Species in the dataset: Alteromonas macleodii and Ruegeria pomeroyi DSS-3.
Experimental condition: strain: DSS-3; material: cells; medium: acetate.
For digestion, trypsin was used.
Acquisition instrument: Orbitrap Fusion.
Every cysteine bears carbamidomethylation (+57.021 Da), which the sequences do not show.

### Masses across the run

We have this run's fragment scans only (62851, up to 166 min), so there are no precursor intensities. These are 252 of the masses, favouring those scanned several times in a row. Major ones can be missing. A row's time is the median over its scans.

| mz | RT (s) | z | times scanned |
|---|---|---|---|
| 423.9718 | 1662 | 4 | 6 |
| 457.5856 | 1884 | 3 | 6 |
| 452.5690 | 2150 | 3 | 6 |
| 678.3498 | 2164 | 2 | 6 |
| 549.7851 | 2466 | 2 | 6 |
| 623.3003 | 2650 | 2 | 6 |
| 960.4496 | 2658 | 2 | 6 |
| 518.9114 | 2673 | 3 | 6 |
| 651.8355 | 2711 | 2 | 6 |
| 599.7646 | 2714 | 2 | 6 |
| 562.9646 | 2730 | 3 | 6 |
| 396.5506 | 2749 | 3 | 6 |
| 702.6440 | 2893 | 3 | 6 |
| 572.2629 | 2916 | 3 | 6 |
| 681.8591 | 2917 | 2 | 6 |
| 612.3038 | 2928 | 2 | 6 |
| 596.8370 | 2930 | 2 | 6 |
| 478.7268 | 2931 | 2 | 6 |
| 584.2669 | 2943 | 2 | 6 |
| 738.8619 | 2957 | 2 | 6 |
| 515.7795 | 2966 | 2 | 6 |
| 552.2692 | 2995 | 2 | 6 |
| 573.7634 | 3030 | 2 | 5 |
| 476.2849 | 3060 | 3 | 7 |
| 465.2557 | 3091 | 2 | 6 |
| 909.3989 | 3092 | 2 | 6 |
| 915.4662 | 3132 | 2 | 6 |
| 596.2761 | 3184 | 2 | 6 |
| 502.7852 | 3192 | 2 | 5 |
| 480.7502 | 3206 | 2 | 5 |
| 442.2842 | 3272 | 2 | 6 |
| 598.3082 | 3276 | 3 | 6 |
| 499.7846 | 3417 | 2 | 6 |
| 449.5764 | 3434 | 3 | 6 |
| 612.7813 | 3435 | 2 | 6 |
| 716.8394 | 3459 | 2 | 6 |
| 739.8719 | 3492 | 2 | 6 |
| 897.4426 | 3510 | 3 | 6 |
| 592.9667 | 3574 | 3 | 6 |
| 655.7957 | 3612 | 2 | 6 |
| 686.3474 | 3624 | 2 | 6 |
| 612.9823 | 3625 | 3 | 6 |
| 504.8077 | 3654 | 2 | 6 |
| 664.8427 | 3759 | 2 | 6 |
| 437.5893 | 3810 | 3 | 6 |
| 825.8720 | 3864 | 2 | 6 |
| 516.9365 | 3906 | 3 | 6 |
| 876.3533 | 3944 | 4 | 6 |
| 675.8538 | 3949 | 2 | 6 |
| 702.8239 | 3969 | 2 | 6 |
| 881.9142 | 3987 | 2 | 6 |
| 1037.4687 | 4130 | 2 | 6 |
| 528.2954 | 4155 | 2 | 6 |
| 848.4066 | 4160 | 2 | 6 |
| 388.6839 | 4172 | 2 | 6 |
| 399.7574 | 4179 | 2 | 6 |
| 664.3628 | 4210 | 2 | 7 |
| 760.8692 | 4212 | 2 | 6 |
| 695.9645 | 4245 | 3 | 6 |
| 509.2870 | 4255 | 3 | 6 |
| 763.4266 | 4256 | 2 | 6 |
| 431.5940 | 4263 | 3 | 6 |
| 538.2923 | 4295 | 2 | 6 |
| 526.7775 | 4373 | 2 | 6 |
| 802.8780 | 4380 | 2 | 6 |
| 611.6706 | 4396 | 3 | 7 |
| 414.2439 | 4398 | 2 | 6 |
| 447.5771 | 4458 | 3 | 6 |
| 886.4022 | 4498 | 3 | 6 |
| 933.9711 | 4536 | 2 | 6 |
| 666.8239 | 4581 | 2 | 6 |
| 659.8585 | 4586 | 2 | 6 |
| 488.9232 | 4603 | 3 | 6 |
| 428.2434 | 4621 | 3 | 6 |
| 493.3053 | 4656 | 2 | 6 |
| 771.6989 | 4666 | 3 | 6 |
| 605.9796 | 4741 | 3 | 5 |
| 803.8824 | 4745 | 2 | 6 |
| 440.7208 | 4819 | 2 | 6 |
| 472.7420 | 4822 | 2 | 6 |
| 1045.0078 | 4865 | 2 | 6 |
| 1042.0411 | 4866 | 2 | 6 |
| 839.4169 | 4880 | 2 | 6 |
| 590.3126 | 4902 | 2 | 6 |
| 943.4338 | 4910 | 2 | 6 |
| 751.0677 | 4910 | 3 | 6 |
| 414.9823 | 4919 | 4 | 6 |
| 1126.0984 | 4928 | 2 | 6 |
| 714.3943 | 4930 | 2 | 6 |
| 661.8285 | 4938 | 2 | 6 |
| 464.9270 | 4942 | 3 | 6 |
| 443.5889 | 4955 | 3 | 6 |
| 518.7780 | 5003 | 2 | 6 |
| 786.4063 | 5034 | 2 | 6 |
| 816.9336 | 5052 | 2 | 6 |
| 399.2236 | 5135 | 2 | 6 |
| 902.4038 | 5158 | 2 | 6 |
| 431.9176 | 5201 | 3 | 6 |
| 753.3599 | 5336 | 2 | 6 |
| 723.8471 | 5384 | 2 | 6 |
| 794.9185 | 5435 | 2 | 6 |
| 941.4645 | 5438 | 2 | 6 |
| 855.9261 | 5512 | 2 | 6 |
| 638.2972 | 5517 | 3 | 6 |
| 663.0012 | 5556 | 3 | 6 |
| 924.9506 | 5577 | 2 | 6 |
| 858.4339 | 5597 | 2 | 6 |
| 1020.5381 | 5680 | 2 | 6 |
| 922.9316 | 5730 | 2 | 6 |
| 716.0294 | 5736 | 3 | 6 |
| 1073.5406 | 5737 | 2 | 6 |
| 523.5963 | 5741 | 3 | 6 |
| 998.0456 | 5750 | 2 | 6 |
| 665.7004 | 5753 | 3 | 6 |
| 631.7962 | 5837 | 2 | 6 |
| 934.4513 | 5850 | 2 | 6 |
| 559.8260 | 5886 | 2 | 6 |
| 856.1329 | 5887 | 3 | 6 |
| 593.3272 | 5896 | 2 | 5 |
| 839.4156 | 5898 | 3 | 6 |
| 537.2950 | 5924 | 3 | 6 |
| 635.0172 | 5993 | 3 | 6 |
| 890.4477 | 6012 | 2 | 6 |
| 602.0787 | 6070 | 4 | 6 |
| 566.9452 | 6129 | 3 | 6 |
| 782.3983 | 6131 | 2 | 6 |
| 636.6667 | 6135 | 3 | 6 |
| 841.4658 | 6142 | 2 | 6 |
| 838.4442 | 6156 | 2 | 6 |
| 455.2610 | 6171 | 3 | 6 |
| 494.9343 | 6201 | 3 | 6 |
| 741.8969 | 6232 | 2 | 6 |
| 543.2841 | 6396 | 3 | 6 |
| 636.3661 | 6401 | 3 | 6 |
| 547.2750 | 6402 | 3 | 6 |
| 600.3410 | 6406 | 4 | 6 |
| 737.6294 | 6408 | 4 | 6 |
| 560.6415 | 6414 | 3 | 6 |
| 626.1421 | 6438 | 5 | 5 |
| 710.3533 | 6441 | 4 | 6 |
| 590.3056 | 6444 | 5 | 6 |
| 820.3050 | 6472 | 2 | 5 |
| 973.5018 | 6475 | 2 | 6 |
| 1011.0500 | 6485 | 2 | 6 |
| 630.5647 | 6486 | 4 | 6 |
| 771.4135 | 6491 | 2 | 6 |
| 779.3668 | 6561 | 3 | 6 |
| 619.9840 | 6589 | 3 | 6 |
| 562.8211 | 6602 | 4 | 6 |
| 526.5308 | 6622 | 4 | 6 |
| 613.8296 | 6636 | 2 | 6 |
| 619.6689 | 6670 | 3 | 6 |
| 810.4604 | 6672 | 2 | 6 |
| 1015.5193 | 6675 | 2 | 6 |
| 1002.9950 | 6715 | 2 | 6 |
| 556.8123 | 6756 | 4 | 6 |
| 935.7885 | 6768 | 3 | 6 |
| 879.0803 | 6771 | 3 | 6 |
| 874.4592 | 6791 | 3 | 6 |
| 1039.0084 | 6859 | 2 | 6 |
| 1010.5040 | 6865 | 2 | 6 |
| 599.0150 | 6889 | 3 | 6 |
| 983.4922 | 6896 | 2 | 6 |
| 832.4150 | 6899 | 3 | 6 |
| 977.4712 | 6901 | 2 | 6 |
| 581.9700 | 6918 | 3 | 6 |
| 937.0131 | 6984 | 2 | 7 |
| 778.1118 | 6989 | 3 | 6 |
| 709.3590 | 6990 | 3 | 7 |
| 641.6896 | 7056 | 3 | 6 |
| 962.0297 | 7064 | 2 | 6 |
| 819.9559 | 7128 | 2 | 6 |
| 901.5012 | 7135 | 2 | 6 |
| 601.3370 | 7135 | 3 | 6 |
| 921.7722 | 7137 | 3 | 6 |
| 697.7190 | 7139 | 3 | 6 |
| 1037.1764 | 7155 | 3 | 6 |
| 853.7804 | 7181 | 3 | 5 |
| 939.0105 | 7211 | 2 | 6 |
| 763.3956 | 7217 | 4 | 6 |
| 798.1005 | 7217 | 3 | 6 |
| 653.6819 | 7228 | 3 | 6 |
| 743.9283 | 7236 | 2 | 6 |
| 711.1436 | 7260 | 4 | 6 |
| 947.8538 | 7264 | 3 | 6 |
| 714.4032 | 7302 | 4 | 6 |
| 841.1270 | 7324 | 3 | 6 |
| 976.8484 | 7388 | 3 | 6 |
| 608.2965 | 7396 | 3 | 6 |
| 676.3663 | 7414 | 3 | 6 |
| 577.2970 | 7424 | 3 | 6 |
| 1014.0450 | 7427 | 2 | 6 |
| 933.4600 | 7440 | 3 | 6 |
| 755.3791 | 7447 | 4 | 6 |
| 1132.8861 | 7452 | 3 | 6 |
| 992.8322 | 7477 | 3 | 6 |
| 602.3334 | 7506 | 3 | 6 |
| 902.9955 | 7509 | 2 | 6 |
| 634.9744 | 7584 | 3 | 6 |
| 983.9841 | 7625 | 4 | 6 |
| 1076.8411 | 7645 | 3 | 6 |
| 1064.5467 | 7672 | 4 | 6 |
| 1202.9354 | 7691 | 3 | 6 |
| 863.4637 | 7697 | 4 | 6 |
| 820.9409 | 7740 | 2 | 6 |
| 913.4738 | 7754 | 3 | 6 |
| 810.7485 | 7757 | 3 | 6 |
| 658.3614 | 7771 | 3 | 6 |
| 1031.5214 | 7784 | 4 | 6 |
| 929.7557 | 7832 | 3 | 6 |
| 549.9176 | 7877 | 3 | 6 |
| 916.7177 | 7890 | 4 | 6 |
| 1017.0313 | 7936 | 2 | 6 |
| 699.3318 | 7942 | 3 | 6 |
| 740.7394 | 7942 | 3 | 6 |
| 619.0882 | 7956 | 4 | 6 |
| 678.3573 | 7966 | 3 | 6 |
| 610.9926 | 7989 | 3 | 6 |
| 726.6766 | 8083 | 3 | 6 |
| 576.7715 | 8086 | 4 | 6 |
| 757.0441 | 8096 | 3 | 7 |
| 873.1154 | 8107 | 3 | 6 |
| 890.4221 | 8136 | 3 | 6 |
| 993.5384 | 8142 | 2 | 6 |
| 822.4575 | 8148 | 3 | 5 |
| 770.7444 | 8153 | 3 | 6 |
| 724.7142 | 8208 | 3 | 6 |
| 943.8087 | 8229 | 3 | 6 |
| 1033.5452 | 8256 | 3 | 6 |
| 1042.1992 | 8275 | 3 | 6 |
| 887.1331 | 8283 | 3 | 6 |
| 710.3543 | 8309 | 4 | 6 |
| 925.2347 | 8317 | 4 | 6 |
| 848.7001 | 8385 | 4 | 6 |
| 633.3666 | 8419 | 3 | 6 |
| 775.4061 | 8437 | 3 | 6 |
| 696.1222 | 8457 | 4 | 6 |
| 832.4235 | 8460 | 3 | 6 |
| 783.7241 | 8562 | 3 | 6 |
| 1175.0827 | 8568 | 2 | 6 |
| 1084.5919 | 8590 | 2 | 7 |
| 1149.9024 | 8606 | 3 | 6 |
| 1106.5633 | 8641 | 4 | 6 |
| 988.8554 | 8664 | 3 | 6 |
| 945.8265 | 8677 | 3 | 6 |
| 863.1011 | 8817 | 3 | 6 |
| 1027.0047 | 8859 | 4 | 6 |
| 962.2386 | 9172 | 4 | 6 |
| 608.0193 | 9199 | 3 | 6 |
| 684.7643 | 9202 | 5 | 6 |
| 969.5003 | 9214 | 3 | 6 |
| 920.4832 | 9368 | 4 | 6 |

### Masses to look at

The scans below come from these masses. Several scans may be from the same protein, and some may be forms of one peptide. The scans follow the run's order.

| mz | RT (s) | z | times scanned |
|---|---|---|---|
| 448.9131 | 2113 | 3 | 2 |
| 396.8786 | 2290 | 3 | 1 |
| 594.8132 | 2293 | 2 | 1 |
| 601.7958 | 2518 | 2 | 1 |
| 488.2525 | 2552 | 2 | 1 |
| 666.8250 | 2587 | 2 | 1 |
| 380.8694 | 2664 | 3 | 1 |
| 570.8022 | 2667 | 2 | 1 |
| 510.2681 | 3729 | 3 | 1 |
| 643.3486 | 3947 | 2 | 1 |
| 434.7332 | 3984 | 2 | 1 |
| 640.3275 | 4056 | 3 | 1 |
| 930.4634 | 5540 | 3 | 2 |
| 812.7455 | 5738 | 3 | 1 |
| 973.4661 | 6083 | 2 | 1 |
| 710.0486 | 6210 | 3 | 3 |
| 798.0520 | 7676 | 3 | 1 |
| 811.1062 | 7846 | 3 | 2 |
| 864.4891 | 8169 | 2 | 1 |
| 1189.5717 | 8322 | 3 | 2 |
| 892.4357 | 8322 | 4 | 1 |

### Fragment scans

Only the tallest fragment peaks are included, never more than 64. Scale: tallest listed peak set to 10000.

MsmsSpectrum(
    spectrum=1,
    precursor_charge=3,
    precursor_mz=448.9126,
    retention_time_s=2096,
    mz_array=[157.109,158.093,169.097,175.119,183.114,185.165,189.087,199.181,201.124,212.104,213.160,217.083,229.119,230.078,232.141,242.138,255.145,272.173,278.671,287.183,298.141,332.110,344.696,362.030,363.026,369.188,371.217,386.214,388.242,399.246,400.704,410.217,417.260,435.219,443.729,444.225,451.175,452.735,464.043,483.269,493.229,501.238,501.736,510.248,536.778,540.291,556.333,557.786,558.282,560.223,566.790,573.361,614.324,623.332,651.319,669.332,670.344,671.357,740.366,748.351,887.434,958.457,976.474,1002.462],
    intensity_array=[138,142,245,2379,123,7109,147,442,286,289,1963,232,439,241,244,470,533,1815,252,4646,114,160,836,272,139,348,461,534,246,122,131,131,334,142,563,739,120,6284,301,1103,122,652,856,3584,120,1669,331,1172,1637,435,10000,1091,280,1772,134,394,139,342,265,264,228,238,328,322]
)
Peptide call: VIIDSEDGKGRR (0.99)
Fragment assignments:
y1-18	157.109
y1-17	158.093
y1	175.119
a2	185.165
internal SE-28	189.087
internal ID-28	201.124
b2	213.160
internal SE	217.083
internal ID	229.119
y5-17^2	278.671
y5^2	287.183
internal DSE	332.110
y6^2	344.696
y3-17	371.217
y3	388.242
internal GKGR	399.246
y7-17^2	400.704
y8-18^2	443.729
y8-17^2	444.225
y8^2	452.735
y9-18^2	501.238
y9-17^2	501.736
y9^2	510.248
y5-17	556.333
y10-18^2	557.786
y10-17^2	558.282
y10^2	566.790
y5	573.361
y11-18^2	614.324
y11^2	623.332
y6-17	671.357
y8-17	887.434
y9-17	1002.462

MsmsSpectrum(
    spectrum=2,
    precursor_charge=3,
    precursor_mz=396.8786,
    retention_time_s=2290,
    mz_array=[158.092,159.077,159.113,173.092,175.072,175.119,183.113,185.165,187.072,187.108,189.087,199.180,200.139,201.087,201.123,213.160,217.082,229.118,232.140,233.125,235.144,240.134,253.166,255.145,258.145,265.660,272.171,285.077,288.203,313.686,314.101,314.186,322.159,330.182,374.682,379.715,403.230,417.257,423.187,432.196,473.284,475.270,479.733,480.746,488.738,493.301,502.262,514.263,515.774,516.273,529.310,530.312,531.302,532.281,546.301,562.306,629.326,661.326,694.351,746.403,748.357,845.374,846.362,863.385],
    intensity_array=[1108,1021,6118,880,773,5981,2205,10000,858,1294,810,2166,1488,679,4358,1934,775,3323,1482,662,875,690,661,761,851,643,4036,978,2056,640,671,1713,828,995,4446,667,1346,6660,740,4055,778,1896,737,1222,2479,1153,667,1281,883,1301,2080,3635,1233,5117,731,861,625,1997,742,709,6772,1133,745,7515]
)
Relative to scan 1, this peptide measures about 156.10 Da lighter. Shared peaks include that scan's b2 and y1. Shifted by that mass, divided by the ion's charge: that scan's y3 to 232.140 (y2 here), y5 to 417.257 (y4 here), y8^2 to 374.682 (y7^2 here), y9^2 to 432.196 (y8^2 here), y10^2 to 488.738 (y9^2 here).
Peptide call: VIIDSEDGKGR (0.99)
Fragment assignments:
y1-17	158.092
y1	175.119
a2	185.165
internal SE-28	189.087
internal ID-28	201.123
b2	213.160
internal SE	217.082
internal ID	229.118
y2	232.140
y6-18^2	322.159
y7^2	374.682
y4	417.257
y8-18^2	423.187
y8^2	432.196
y9-18^2	479.733
y9^2	488.738
y5	532.281
y6	661.326
y7	748.357
y8-18	845.374
y8-17	846.362
y8	863.385

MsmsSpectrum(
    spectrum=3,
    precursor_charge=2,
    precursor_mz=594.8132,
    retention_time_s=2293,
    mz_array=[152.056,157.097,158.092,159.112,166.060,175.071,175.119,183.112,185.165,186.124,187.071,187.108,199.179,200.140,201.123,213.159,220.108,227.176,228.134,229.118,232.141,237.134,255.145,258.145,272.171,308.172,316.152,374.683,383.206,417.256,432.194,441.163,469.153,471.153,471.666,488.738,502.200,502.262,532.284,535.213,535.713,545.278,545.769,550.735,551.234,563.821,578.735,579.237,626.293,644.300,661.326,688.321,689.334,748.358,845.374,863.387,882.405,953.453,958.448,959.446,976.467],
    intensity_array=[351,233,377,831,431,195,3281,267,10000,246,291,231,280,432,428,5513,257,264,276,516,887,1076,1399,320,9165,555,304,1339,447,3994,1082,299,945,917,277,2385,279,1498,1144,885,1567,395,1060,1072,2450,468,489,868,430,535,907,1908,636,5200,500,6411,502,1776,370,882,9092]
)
Same neutral mass as scan 2, at another charge and at about the same time. Recurring here: scan 2's y4, y5, y6, y7, y7^2, y8, y8^2 and y9^2.
Peptide call: VIIDSEDGKGR (0.99)
Fragment assignments:
y1-17	158.092
y1	175.119
a2	185.165
internal GK	186.124
internal II-28	199.179
internal ID-28	201.123
b2	213.159
internal II	227.176
internal ID	229.118
y2	232.141
internal IDS	316.152
y7^2	374.683
y4	417.256
y8^2	432.194
y9^2	488.738
y5	532.284
y10^2	545.278
y6-17	644.300
y6	661.326
y7	748.358
y8-18	845.374
y8	863.387
y9-17	959.446
y9	976.467

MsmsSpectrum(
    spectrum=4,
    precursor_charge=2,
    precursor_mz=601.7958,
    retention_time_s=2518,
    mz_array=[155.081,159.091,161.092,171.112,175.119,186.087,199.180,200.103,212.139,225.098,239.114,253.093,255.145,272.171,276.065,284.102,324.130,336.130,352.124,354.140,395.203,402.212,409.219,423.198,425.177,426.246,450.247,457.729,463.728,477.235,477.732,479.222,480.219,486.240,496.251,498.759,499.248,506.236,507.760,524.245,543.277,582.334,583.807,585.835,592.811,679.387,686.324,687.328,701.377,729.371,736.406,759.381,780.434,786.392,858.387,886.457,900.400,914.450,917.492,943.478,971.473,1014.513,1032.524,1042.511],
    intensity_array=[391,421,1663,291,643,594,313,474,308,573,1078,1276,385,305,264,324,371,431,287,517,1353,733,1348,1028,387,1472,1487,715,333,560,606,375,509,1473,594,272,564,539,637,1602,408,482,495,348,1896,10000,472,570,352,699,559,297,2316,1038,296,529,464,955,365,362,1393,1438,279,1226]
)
Peptide call: LLRDCAGQGAAA (0.55)
Fragment assignments:
y2	161.092
a2	199.180
b8^2	457.729
b9-18^2	477.235
b9-17^2	477.732
b9^2	486.240
a6	701.377
b6	729.371
b7	786.392
a8	886.457
b8	914.450
a9	943.478
b9	971.473
a10	1014.513
b10	1042.511

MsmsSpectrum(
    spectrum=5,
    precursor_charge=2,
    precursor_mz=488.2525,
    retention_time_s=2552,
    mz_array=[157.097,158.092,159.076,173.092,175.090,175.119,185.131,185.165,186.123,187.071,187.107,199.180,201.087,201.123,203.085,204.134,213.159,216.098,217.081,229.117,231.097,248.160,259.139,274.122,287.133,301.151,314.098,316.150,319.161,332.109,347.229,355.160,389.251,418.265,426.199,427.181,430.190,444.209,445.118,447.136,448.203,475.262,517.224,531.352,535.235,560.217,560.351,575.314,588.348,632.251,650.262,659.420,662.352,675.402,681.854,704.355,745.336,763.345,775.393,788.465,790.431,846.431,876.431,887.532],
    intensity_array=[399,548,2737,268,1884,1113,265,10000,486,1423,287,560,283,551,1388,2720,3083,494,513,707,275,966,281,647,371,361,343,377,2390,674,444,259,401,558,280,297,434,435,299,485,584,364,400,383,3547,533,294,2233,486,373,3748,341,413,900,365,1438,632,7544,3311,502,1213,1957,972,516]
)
Relative to scan 3, the neutral mass is about 213.12 Da lighter. Shared peaks include scan 3's b2. Shifted by that mass: scan 3's y4 to 204.134 (y2 here), y5 to 319.161 (y3 here), y6 to 448.203 (y4 here), y7 to 535.235 (y5 here), y8 to 650.262 (y6 here).
Peptide call: VIIDSEDGK (0.99)
Fragment assignments:
a2	185.165
y2-18	186.123
y2-17	187.107
internal ID-28	201.123
y2	204.134
b2	213.159
internal SE	217.081
internal ID	229.117
y3-18	301.151
internal DSE-18	314.098
internal IDS	316.150
y3	319.161
internal DSE	332.109
y4-18	430.190
internal DSED	447.136
y4	448.203
y5-18	517.224
y5	535.235
y6-18	632.251
y6	650.262
y7-18	745.336
y7	763.345
y8	876.431

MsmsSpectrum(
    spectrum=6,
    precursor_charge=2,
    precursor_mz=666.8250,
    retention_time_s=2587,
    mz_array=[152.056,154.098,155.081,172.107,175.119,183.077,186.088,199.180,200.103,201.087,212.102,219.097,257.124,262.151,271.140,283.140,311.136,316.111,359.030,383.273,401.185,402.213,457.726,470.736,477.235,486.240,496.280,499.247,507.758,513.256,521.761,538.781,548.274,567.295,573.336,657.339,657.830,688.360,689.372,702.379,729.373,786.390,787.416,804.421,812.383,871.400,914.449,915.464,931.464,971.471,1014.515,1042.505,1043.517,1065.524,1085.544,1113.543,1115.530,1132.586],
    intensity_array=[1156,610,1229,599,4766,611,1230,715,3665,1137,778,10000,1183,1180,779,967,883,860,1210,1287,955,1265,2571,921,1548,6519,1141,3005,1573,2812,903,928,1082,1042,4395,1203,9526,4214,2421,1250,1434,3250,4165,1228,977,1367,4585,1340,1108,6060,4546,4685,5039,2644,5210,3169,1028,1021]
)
Peptide call: LLRDCAGQGAAAE via the M+1 peak (0.99)
Fragment assignments:
a2	199.180
internal GAA	200.103
y2-18	201.087
y2	219.097
internal AGQ	257.124
internal GAAA	271.140
b3	383.273
b8^2	457.726
b9-18^2	477.235
b9^2	486.240
b10^2	521.761
b11-18^2	548.274
b6	729.373
b7	786.390
b8	914.449
b9	971.471
a10	1014.515
b10	1042.505
a11	1085.544
b11	1113.543

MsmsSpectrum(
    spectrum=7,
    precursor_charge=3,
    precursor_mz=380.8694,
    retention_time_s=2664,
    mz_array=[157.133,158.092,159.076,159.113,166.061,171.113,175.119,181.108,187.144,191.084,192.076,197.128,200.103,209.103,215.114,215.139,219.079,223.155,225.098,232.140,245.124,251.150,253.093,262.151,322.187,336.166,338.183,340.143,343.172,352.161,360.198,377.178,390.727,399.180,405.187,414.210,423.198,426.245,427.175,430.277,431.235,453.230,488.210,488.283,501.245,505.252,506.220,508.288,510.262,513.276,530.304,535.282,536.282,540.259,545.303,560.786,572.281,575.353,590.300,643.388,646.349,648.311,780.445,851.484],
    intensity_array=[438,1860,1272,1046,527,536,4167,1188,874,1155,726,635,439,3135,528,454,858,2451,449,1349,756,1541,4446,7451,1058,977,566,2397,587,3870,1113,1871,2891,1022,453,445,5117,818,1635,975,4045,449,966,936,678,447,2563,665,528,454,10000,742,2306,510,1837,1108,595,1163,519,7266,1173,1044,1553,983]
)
Peptide call: ASMAHIVAQGR (0.99)
Fragment assignments:
y1-17	158.092
b2	159.076
y1	175.119
y2-17	215.114
y2	232.140
internal AHI	322.187
internal MAH	340.143
y3-17	343.172
y3	360.198
y7^2	390.727
y4-17	414.210
y8^2	426.245
internal SMAH	427.175
y4	431.235
internal MAHI	453.230
y5-17	513.276
y5	530.304
y10^2	535.282
y6	643.388
y7	780.445
y8	851.484
Probable second peptide in the scan: DHVALVEDSR (3+, m/z 380.86): b2 253.093, y2 262.151, b3 352.161, y3 377.178, b4 423.198, y4 506.220, b5 536.282

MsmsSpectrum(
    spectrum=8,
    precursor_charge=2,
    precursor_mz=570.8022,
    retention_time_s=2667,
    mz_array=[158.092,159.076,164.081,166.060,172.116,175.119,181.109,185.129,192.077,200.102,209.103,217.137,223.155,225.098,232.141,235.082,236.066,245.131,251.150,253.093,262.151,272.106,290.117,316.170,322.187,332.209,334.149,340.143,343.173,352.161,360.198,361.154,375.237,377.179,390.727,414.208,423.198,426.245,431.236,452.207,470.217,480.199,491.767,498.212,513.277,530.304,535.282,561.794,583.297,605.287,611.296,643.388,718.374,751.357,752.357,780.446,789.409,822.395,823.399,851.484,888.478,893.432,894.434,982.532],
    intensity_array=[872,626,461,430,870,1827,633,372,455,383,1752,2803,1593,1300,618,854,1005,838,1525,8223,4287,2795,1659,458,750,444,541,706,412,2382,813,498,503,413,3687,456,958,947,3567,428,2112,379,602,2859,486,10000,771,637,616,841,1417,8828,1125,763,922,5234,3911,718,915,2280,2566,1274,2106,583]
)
The same neutral mass as scan 7, at another charge and at about the same time. Recurring here: that scan's y4, y5, y6, y7, y7^2, y8, y8^2 and y10^2.
Peptide call: ASMAHIVAQGR (0.99)
Fragment assignments:
y1-17	158.092
b2	159.076
y1	175.119
internal AH-28	181.109
internal AQ	200.102
internal AH	209.103
internal HI-28	223.155
y2	232.141
internal HI	251.150
b3-18	272.106
b3	290.117
internal AHI	322.187
internal MAH	340.143
y3-17	343.173
y3	360.198
b4	361.154
y7^2	390.727
y4-17	414.208
y8^2	426.245
y4	431.236
a5	470.217
b5-18	480.199
y9^2	491.767
b5	498.212
y5-17	513.277
y5	530.304
y10^2	535.282
p-18^2	561.794
b6	611.296
y6	643.388
y7	780.446
y8	851.484
y9	982.532
Probable second peptide in the scan: DHVALVEDSR (2+, m/z 570.79): b2 253.093, y2 262.151, b3 352.161, y3 377.179, b4 423.198, y5 605.287, y6 718.374, y7 789.409, y8 888.478

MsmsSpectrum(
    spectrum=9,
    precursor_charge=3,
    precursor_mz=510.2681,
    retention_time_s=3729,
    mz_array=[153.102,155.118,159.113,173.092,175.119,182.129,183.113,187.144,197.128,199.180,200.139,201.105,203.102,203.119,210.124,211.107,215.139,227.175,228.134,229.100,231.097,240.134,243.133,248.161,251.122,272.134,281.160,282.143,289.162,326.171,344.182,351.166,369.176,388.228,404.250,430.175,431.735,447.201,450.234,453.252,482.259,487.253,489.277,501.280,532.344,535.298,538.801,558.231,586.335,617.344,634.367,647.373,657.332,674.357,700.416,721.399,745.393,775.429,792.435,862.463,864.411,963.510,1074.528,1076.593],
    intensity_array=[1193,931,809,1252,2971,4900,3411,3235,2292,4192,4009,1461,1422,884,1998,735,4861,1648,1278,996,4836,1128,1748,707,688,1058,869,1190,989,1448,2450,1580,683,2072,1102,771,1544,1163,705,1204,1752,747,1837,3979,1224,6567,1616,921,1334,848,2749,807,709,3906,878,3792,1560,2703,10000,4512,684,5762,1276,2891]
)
Peptide call: IIPMSNQAGQSNLR (0.90)
Fragment assignments:
y1	175.119
a2	199.180
b2	227.175
y4	489.277
y6-17	657.332
y6	674.357
y7	745.393
y10	1074.528

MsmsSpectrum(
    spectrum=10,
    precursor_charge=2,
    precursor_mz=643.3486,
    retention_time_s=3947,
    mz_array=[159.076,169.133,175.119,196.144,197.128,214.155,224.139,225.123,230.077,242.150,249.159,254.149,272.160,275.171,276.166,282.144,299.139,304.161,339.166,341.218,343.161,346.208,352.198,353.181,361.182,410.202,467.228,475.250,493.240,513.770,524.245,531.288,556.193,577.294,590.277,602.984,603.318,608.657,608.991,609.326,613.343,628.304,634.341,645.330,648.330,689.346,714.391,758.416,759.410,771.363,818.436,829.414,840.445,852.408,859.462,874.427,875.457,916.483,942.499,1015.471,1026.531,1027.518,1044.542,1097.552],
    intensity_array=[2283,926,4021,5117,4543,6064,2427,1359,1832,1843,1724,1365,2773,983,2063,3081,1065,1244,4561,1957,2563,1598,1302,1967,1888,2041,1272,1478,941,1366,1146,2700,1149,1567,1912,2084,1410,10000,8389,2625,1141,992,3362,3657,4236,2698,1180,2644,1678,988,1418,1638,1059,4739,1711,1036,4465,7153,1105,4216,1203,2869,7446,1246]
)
Peptide call: QIQGTLNGLGER (0.99)
Fragment assignments:
y1	175.119
a2	214.155
b2-18	224.139
b2-17	225.123
b2	242.150
y2	304.161
b3-18	352.198
b3-17	353.181
y3	361.182
b4-17	410.202
y10-18^2	513.770
y5	531.288
y6-17	628.304
p-18^2	634.341
y6	645.330
y7	758.416
y8	859.462
y9	916.483
y10-18	1026.531
y10-17	1027.518
y10	1044.542
Probable second peptide in the scan: SAIYYVDEAQK (2+, m/z 643.82): b2 159.076, b3 272.160, y2 275.171, y3 346.208, y4 475.250, y5 590.277, y6 689.346, y7 852.408, y8 1015.471

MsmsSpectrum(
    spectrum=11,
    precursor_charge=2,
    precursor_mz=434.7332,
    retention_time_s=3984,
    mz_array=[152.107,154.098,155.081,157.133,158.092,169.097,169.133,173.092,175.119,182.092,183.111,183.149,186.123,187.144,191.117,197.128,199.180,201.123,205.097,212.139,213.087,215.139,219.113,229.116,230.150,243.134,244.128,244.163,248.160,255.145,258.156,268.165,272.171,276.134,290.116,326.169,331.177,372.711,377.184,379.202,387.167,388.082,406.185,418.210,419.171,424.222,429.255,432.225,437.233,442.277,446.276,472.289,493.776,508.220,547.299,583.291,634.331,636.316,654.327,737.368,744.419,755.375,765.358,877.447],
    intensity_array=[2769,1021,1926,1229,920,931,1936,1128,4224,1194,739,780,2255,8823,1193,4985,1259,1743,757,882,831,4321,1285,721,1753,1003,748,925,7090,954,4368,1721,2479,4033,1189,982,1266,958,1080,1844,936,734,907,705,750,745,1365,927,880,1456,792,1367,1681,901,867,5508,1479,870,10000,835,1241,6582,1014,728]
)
Peptide call: LTAFGMTK (0.99)
Fragment assignments:
internal TA-18	155.081
internal TA	173.092
a2	187.144
internal AF-28	191.117
b2-18	197.128
internal FG	205.097
b2	215.139
internal AF	219.113
y2-18	230.150
y2	248.160
b3-18	268.165
internal AFG	276.134
internal GMT	290.116
internal TAFG	377.184
y3	379.202
y4-18	418.210
y5	583.291
y6-18	636.316
y6	654.327
y7-18	737.368
y7	755.375

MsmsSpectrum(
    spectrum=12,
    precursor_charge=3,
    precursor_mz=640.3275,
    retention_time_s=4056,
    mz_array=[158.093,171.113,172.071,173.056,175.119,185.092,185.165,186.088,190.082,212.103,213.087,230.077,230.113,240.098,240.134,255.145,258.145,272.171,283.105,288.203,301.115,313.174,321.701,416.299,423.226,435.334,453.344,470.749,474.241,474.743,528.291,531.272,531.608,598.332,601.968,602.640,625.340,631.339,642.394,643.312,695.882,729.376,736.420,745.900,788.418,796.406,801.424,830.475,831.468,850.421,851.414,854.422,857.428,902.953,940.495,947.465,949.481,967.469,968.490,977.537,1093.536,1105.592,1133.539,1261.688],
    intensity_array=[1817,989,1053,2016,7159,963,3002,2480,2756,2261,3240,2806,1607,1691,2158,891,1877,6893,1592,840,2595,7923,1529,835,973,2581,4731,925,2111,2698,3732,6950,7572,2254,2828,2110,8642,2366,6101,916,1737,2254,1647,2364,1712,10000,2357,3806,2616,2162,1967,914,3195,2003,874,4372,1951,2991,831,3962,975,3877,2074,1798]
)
Peptide call: DGQQTQGVQFSTPEKLR (0.99)
Fragment assignments:
y1-17	158.093
b2	173.056
y1	175.119
b3-18	283.105
y2	288.203
b3	301.115
y5^2	321.701
y3	416.299
y5	642.394
y13^2	745.900
y14-17^2	801.424
y7	830.475
y8	977.537
y9	1105.592
y11	1261.688

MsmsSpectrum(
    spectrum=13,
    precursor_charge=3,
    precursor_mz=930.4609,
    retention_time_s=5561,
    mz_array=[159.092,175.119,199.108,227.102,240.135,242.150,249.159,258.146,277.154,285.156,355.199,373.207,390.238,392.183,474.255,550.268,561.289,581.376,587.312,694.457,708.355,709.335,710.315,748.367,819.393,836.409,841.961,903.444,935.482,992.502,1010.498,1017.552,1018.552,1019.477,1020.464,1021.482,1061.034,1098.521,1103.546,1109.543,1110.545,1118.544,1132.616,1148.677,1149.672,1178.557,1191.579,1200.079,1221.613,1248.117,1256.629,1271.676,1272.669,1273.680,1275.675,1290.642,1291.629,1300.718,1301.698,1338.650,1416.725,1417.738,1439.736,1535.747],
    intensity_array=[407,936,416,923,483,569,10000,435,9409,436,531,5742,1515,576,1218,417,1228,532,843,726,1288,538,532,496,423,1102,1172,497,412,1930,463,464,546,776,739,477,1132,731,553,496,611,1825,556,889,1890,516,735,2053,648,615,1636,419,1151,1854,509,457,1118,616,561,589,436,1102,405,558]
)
Peptide call: LYLYDTTLRDGQQTQGVQFSTPEK via the M+1 peak (0.99)
Fragment assignments:
internal TP	199.108
internal PE	227.102
a2	249.159
y2-18	258.146
b2	277.154
internal QGV	285.156
y3-18	355.199
y3	373.207
b3	390.238
internal LYD	392.183
y4	474.255
y5	561.289
y6	708.355
y7-17	819.393
y7	836.409
y16^2	903.444
y8	935.482
y9	992.502
y18^2	1010.498
y19^2	1061.034
y10-17	1103.546
y20-18^2	1109.543
y20^2	1118.544
y21-17^2	1191.579
y21^2	1200.079
y11	1221.613
b22-18^2	1248.117
y22^2	1256.629
b12	1439.736

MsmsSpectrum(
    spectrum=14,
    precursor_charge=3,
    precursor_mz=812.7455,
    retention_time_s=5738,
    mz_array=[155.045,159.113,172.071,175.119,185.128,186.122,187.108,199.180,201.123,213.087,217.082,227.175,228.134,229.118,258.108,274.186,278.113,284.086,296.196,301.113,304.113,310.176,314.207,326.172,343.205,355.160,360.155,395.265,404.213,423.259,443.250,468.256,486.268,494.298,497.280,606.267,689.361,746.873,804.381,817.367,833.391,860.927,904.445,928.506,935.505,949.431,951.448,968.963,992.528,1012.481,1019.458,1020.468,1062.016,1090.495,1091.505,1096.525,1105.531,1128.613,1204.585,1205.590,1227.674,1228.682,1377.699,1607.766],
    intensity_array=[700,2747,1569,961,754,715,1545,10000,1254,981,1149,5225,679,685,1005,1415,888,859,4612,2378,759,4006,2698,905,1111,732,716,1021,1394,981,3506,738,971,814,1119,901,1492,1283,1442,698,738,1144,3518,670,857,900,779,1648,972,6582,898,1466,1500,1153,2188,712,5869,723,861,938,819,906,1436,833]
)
Peptide call: LLSVSESLDDTGSDRGPVNALYK (0.99)
Fragment assignments:
internal SV-28	159.113
internal AL	185.128
internal SV	187.108
a2	199.180
internal LS	201.123
internal SE	217.082
b2	227.175
internal LD	229.118
b3-18	296.196
internal SES	304.113
y2	310.176
b3	314.207
b4-18	395.265
y3	423.259
y4	494.298
y13^2	689.361
y14^2	746.873
y15^2	804.381
y16^2	860.927
y17^2	904.445
y18^2	968.963
y19^2	1012.481
y20^2	1062.016
y21-18^2	1096.525
y21^2	1105.531
y13	1377.699
y15	1607.766

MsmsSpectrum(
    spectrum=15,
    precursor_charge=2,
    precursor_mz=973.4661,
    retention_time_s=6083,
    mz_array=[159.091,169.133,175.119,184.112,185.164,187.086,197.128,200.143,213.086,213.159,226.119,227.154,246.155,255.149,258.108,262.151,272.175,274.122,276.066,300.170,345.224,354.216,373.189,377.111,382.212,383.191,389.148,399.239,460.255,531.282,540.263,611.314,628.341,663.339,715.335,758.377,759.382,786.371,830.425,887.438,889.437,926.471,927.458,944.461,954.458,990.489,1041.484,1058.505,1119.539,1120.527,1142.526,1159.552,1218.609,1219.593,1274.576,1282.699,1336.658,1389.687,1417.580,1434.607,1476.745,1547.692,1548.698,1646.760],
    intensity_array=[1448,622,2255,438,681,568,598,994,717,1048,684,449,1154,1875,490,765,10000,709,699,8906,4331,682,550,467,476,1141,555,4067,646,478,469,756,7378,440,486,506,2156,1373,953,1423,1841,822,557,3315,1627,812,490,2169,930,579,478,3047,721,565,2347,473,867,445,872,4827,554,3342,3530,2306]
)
Peptide call: WIVLCDTNGGAMPADVAR (0.99)
Fragment assignments:
immonium W	159.091
y1	175.119
internal IV-28	185.164
internal IV	213.159
y2	246.155
a2	272.175
internal LC	274.122
internal CD	276.066
b2	300.170
y3	345.224
internal VLC	373.189
internal CDT	377.111
internal PADV	383.191
internal LCD	389.148
b3	399.239
y4	460.255
y5	531.282
y6-17	611.314
y6	628.341
y7	759.382
y8	830.425
y9	887.438
y10	944.461
b9-18	1041.484
y11	1058.505
y12-17	1142.526
y12	1159.552
y13	1274.576
y14-17	1417.580
y14	1434.607
y15	1547.692
y15 isotope	1548.698
y16	1646.760

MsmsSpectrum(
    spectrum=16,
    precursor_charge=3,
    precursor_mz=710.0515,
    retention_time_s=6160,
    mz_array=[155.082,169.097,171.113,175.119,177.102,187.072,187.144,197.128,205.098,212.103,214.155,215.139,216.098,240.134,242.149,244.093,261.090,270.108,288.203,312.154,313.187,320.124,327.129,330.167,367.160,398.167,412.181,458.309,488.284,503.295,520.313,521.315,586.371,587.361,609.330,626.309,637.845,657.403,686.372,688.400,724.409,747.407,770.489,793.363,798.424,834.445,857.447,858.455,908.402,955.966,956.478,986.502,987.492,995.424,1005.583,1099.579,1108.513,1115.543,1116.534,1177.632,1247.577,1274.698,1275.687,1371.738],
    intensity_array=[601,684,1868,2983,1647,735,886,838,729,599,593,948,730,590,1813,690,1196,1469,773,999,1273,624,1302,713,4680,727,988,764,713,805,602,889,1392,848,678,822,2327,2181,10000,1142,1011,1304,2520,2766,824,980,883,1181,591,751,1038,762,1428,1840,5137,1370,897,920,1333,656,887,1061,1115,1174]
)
Peptide call: LTDAGLSVPPGDPALGHILER (0.90)
Fragment assignments:
y1	175.119
a2	187.144
b2-18	197.128
b2	215.139
internal DAG	244.093
internal PGD	270.108
b3-18	312.154
b3	330.167
internal PPGD	367.160
y9^2	503.295
y12^2	637.845
y13^2	686.372
y6	724.409
y9	1005.583
y11	1177.632
y13	1371.738
Probable second peptide in the scan: AGIAISDPFCVDR (2+, m/z 710.85): b3 242.149, b4 313.187, y6 793.363, y8 995.424, y9 1108.513

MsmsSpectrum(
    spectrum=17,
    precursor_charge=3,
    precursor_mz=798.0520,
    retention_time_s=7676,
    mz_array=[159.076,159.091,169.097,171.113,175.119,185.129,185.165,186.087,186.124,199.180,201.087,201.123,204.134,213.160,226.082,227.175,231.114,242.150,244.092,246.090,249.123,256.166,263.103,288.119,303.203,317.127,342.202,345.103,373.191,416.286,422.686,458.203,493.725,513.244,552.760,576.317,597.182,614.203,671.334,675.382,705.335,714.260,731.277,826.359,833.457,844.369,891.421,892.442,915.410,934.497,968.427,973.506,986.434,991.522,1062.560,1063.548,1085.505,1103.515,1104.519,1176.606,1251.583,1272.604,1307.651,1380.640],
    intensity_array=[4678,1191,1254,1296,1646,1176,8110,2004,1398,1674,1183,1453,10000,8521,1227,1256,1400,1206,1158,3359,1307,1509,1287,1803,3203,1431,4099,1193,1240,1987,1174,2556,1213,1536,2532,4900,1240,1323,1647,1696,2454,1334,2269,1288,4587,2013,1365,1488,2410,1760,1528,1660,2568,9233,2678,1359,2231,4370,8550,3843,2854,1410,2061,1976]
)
Peptide call: SAENDDVLAAVMNAGTGTVCLVGK (0.99)
Fragment assignments:
b2	159.076
internal AV	171.113
internal LA	185.129
internal VL-28	185.165
internal NA	186.087
y2-18	186.124
internal AE	201.087
internal TV	201.123
y2	204.134
internal VL	213.160
internal EN-18	226.082
internal VM	231.114
internal AAV	242.150
internal EN	244.092
internal MN	246.090
internal LAA	256.166
b3	288.119
y3	303.203
internal MNA	317.127
internal NDD	345.103
internal VCL	373.191
y4	416.286
y5	576.317
b6-18	614.203
y6	675.382
b7-17	714.260
b7	731.277
b8-18	826.359
y8	833.457
b8	844.369
b9	915.410
y9	934.497
b10-18	968.427
y10-18	973.506
b10	986.434
y10	991.522
y11	1062.560
b11	1085.505
y12	1176.606
y13	1307.651

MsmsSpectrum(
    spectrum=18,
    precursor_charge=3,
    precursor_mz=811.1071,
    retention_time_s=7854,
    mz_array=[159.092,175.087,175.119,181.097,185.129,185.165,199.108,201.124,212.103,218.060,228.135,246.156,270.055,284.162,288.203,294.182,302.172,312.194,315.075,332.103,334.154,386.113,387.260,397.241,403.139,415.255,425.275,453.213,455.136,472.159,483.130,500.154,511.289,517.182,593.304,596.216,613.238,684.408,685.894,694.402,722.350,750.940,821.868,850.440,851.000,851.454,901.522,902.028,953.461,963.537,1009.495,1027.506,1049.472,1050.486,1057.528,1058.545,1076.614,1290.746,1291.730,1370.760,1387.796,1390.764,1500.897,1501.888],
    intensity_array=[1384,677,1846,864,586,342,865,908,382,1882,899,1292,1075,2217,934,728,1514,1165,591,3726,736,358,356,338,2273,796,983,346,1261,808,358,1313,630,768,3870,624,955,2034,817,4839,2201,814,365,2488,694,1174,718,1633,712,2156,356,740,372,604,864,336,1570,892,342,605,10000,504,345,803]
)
Peptide call: CGNANLTSLIPTLLLKEPYASR (0.99)
Fragment assignments:
y1	175.119
internal PT-18	181.097
internal PT	199.108
internal SL	201.124
b2	218.060
internal NL	228.135
internal LTS-18	284.162
internal IPT-18	294.182
internal LTS	302.172
internal IPT	312.194
b3-17	315.075
b3	332.103
b4-17	386.113
b4	403.139
internal LTSL	415.255
internal LIPT	425.275
b5-17	500.154
b5	517.182
y5	593.304
b6-17	613.238
y12-17^2	685.894
y12^2	694.402
y6	722.350
y13^2	750.940
y7	850.440
y15^2	851.000
y16^2	901.522
y8	963.537
y9	1076.614
y11	1290.746
y12-17	1370.760
y12	1387.796
y13	1500.897

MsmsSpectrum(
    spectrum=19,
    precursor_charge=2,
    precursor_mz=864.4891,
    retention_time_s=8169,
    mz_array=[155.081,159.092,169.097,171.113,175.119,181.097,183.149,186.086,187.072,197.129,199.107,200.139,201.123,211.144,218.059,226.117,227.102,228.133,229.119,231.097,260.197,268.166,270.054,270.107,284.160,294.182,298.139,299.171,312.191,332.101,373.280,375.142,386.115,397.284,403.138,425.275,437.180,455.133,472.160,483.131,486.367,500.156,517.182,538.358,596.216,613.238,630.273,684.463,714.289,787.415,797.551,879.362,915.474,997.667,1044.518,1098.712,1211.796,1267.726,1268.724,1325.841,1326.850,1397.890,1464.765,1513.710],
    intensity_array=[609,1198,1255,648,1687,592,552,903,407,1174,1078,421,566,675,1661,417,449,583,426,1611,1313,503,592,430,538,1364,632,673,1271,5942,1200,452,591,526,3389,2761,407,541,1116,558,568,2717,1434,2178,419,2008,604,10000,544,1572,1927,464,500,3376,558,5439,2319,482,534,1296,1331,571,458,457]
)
Compared with scan 18, this peptide measures about 703.34 Da lighter. The peaks in common include scan 18's b2, b3, b4 and b5. Moved by the same mass: that scan's y8 to 260.197 (y2 here), y9 to 373.280 (y3 here), y12 to 684.463 (y6 here), y13 to 797.551 (y7 here).
Peptide call: CGNANLTSLIPTLLLK (0.99)
Fragment assignments:
internal PT-28	171.113
internal PT-18	181.097
internal IP-28	183.149
internal NA	186.086
internal PT	199.107
internal NL-28	200.139
internal SL	201.123
internal IP	211.144
b2	218.059
internal NL	228.133
y2	260.197
internal IPT-18	294.182
internal ANL	299.171
internal IPT	312.191
b3	332.101
y3	373.280
a4	375.142
b4-17	386.115
b4	403.138
internal LIPT	425.275
y4	486.367
b5-17	500.156
b5	517.182
internal PTLLL	538.358
b6-17	613.238
b6	630.273
y6	684.463
b7-17	714.289
y7	797.551
y9	997.667
b10	1044.518
y10	1098.712
y11	1211.796
y12	1325.841
y12 isotope	1326.850

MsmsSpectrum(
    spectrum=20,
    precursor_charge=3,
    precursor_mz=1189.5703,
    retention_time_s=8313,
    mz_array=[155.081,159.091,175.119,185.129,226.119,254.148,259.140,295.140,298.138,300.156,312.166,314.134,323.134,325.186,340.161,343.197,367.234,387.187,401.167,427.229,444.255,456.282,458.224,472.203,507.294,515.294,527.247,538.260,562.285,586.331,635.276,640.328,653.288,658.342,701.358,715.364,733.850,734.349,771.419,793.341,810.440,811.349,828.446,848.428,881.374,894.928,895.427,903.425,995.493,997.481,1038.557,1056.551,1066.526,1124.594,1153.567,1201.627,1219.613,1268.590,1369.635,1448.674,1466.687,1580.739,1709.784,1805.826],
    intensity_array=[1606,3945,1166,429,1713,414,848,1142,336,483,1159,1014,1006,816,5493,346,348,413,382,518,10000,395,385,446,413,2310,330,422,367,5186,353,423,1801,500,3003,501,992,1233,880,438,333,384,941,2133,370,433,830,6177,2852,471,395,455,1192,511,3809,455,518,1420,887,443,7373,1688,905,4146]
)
Peptide call: IASALDSLGIDYIEGGWPGANPTDSAFFDAAPATR (0.99)
Fragment assignments:
internal PG	155.081
immonium W	159.091
y1	175.119
b2	185.129
internal PGA	226.119
b3-18	254.148
y2-17	259.140
internal ALD	300.156
internal PTD	314.134
b4-18	325.186
internal PGAN	340.161
b4	343.197
internal SALD	387.187
internal PTDS	401.167
y4-17	427.229
y4	444.255
b5	456.282
internal PTDSA	472.203
y5	515.294
internal PGANPT	538.260
y6	586.331
b7-18	640.328
b7	658.342
y7	701.358
y14^2	733.850
y14^2 isotope	734.349
b8	771.419
b9-18	810.440
b9	828.446
y8	848.428
y18^2	903.425
y9	995.493
b11-18	1038.557
b11	1056.551
y10	1066.526
y11	1153.567
b12	1219.613
y12	1268.590
y13	1369.635
y14-18	1448.674
y14	1466.687
y15	1580.739
y18	1805.826

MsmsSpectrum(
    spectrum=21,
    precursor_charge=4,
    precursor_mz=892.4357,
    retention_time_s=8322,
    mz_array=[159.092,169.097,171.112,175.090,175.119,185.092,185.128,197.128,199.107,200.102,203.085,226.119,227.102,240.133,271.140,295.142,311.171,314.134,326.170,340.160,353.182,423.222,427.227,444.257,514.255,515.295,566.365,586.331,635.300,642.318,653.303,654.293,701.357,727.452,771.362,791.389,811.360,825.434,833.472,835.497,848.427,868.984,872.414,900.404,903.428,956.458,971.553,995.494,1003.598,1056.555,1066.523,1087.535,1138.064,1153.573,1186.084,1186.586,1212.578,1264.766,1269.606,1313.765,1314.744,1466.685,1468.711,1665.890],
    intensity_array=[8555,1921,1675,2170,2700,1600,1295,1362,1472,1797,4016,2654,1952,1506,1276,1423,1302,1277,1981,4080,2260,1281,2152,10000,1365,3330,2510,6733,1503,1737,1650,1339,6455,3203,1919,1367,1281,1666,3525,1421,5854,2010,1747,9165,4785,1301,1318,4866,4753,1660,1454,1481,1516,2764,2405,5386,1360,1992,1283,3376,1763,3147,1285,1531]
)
Same neutral mass as scan 20, at another charge and at about the same time. Shared peaks include scan 20's y6, y7, y8, y9, y10, y11, y14 and y18^2.
Peptide call: IASALDSLGIDYIEGGWPGANPTDSAFFDAAPATR (0.90)
Fragment assignments:
immonium W	159.092
y1	175.119
b2	185.128
internal PGA	226.119
internal AAP	240.133
internal AAPA	311.171
internal PTD	314.134
internal PGAN	340.160
y4-17	427.227
y4	444.257
y5	515.295
y6	586.331
y7	701.357
y8	848.427
y18^2	903.428
y9	995.494
b11	1056.555
y10	1066.523
y11	1153.573
y14	1466.685

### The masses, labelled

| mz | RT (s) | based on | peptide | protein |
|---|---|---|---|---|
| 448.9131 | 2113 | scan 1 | VIIDSEDGKGRR | Citramalate synthase (Q5LRJ7) |
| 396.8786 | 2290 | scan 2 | VIIDSEDGKGR | Citramalate synthase (Q5LRJ7) |
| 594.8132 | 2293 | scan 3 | VIIDSEDGKGR | Citramalate synthase (Q5LRJ7) |
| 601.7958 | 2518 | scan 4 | LLRDCAGQGAAA (uncertain) | Citramalate synthase (Q5LRJ7), if the peptide is right |
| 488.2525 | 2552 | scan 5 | VIIDSEDGK | Citramalate synthase (Q5LRJ7) |
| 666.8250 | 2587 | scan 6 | LLRDCAGQGAAAE via the M+1 peak | Citramalate synthase (Q5LRJ7) |
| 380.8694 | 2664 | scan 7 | ASMAHIVAQGR | Citramalate synthase (Q5LRJ7) |
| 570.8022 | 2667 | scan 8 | ASMAHIVAQGR | Citramalate synthase (Q5LRJ7) |
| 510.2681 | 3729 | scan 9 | IIPMSNQAGQSNLR | Citramalate synthase (Q5LRJ7) |
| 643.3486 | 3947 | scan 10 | QIQGTLNGLGER | Citramalate synthase (Q5LRJ7) |
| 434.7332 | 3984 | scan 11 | LTAFGMTK | Citramalate synthase (Q5LRJ7) |
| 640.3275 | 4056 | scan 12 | DGQQTQGVQFSTPEKLR | Citramalate synthase (Q5LRJ7) |
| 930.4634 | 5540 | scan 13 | LYLYDTTLRDGQQTQGVQFSTPEK via the M+1 peak | Citramalate synthase (Q5LRJ7) |
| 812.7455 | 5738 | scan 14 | LLSVSESLDDTGSDRGPVNALYK | Citramalate synthase (Q5LRJ7) |
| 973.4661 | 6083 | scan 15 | WIVLCDTNGGAMPADVAR | Citramalate synthase (Q5LRJ7) |
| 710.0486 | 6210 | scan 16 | LTDAGLSVPPGDPALGHILER | Citramalate synthase (Q5LRJ7) |
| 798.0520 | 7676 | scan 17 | SAENDDVLAAVMNAGTGTVCLVGK | Citramalate synthase (Q5LRJ7) |
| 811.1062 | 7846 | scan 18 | CGNANLTSLIPTLLLKEPYASR | Citramalate synthase (Q5LRJ7) |
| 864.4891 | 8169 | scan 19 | CGNANLTSLIPTLLLK | Citramalate synthase (Q5LRJ7) |
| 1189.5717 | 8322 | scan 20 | IASALDSLGIDYIEGGWPGANPTDSAFFDAAPATR | Citramalate synthase (Q5LRJ7) |
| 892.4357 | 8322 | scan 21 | IASALDSLGIDYIEGGWPGANPTDSAFFDAAPATR | Citramalate synthase (Q5LRJ7) |

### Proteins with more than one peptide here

- Scans 1, 2, 3, 5, 6, 7, 8, 9, 10, 11, 12, 13, 14, 15, 16, 17, 18, 19, 20 and 21: 17 peptides of Citramalate synthase (SPO2130, Q5LRJ7). These scans cover residues 6-66, 69-76, 81-104, 127-137, 171-188, 228-261, 332-345, 348-368, 437-459, 495-506 and 532-544 of its 544 residues. Scan 4 may belong here too.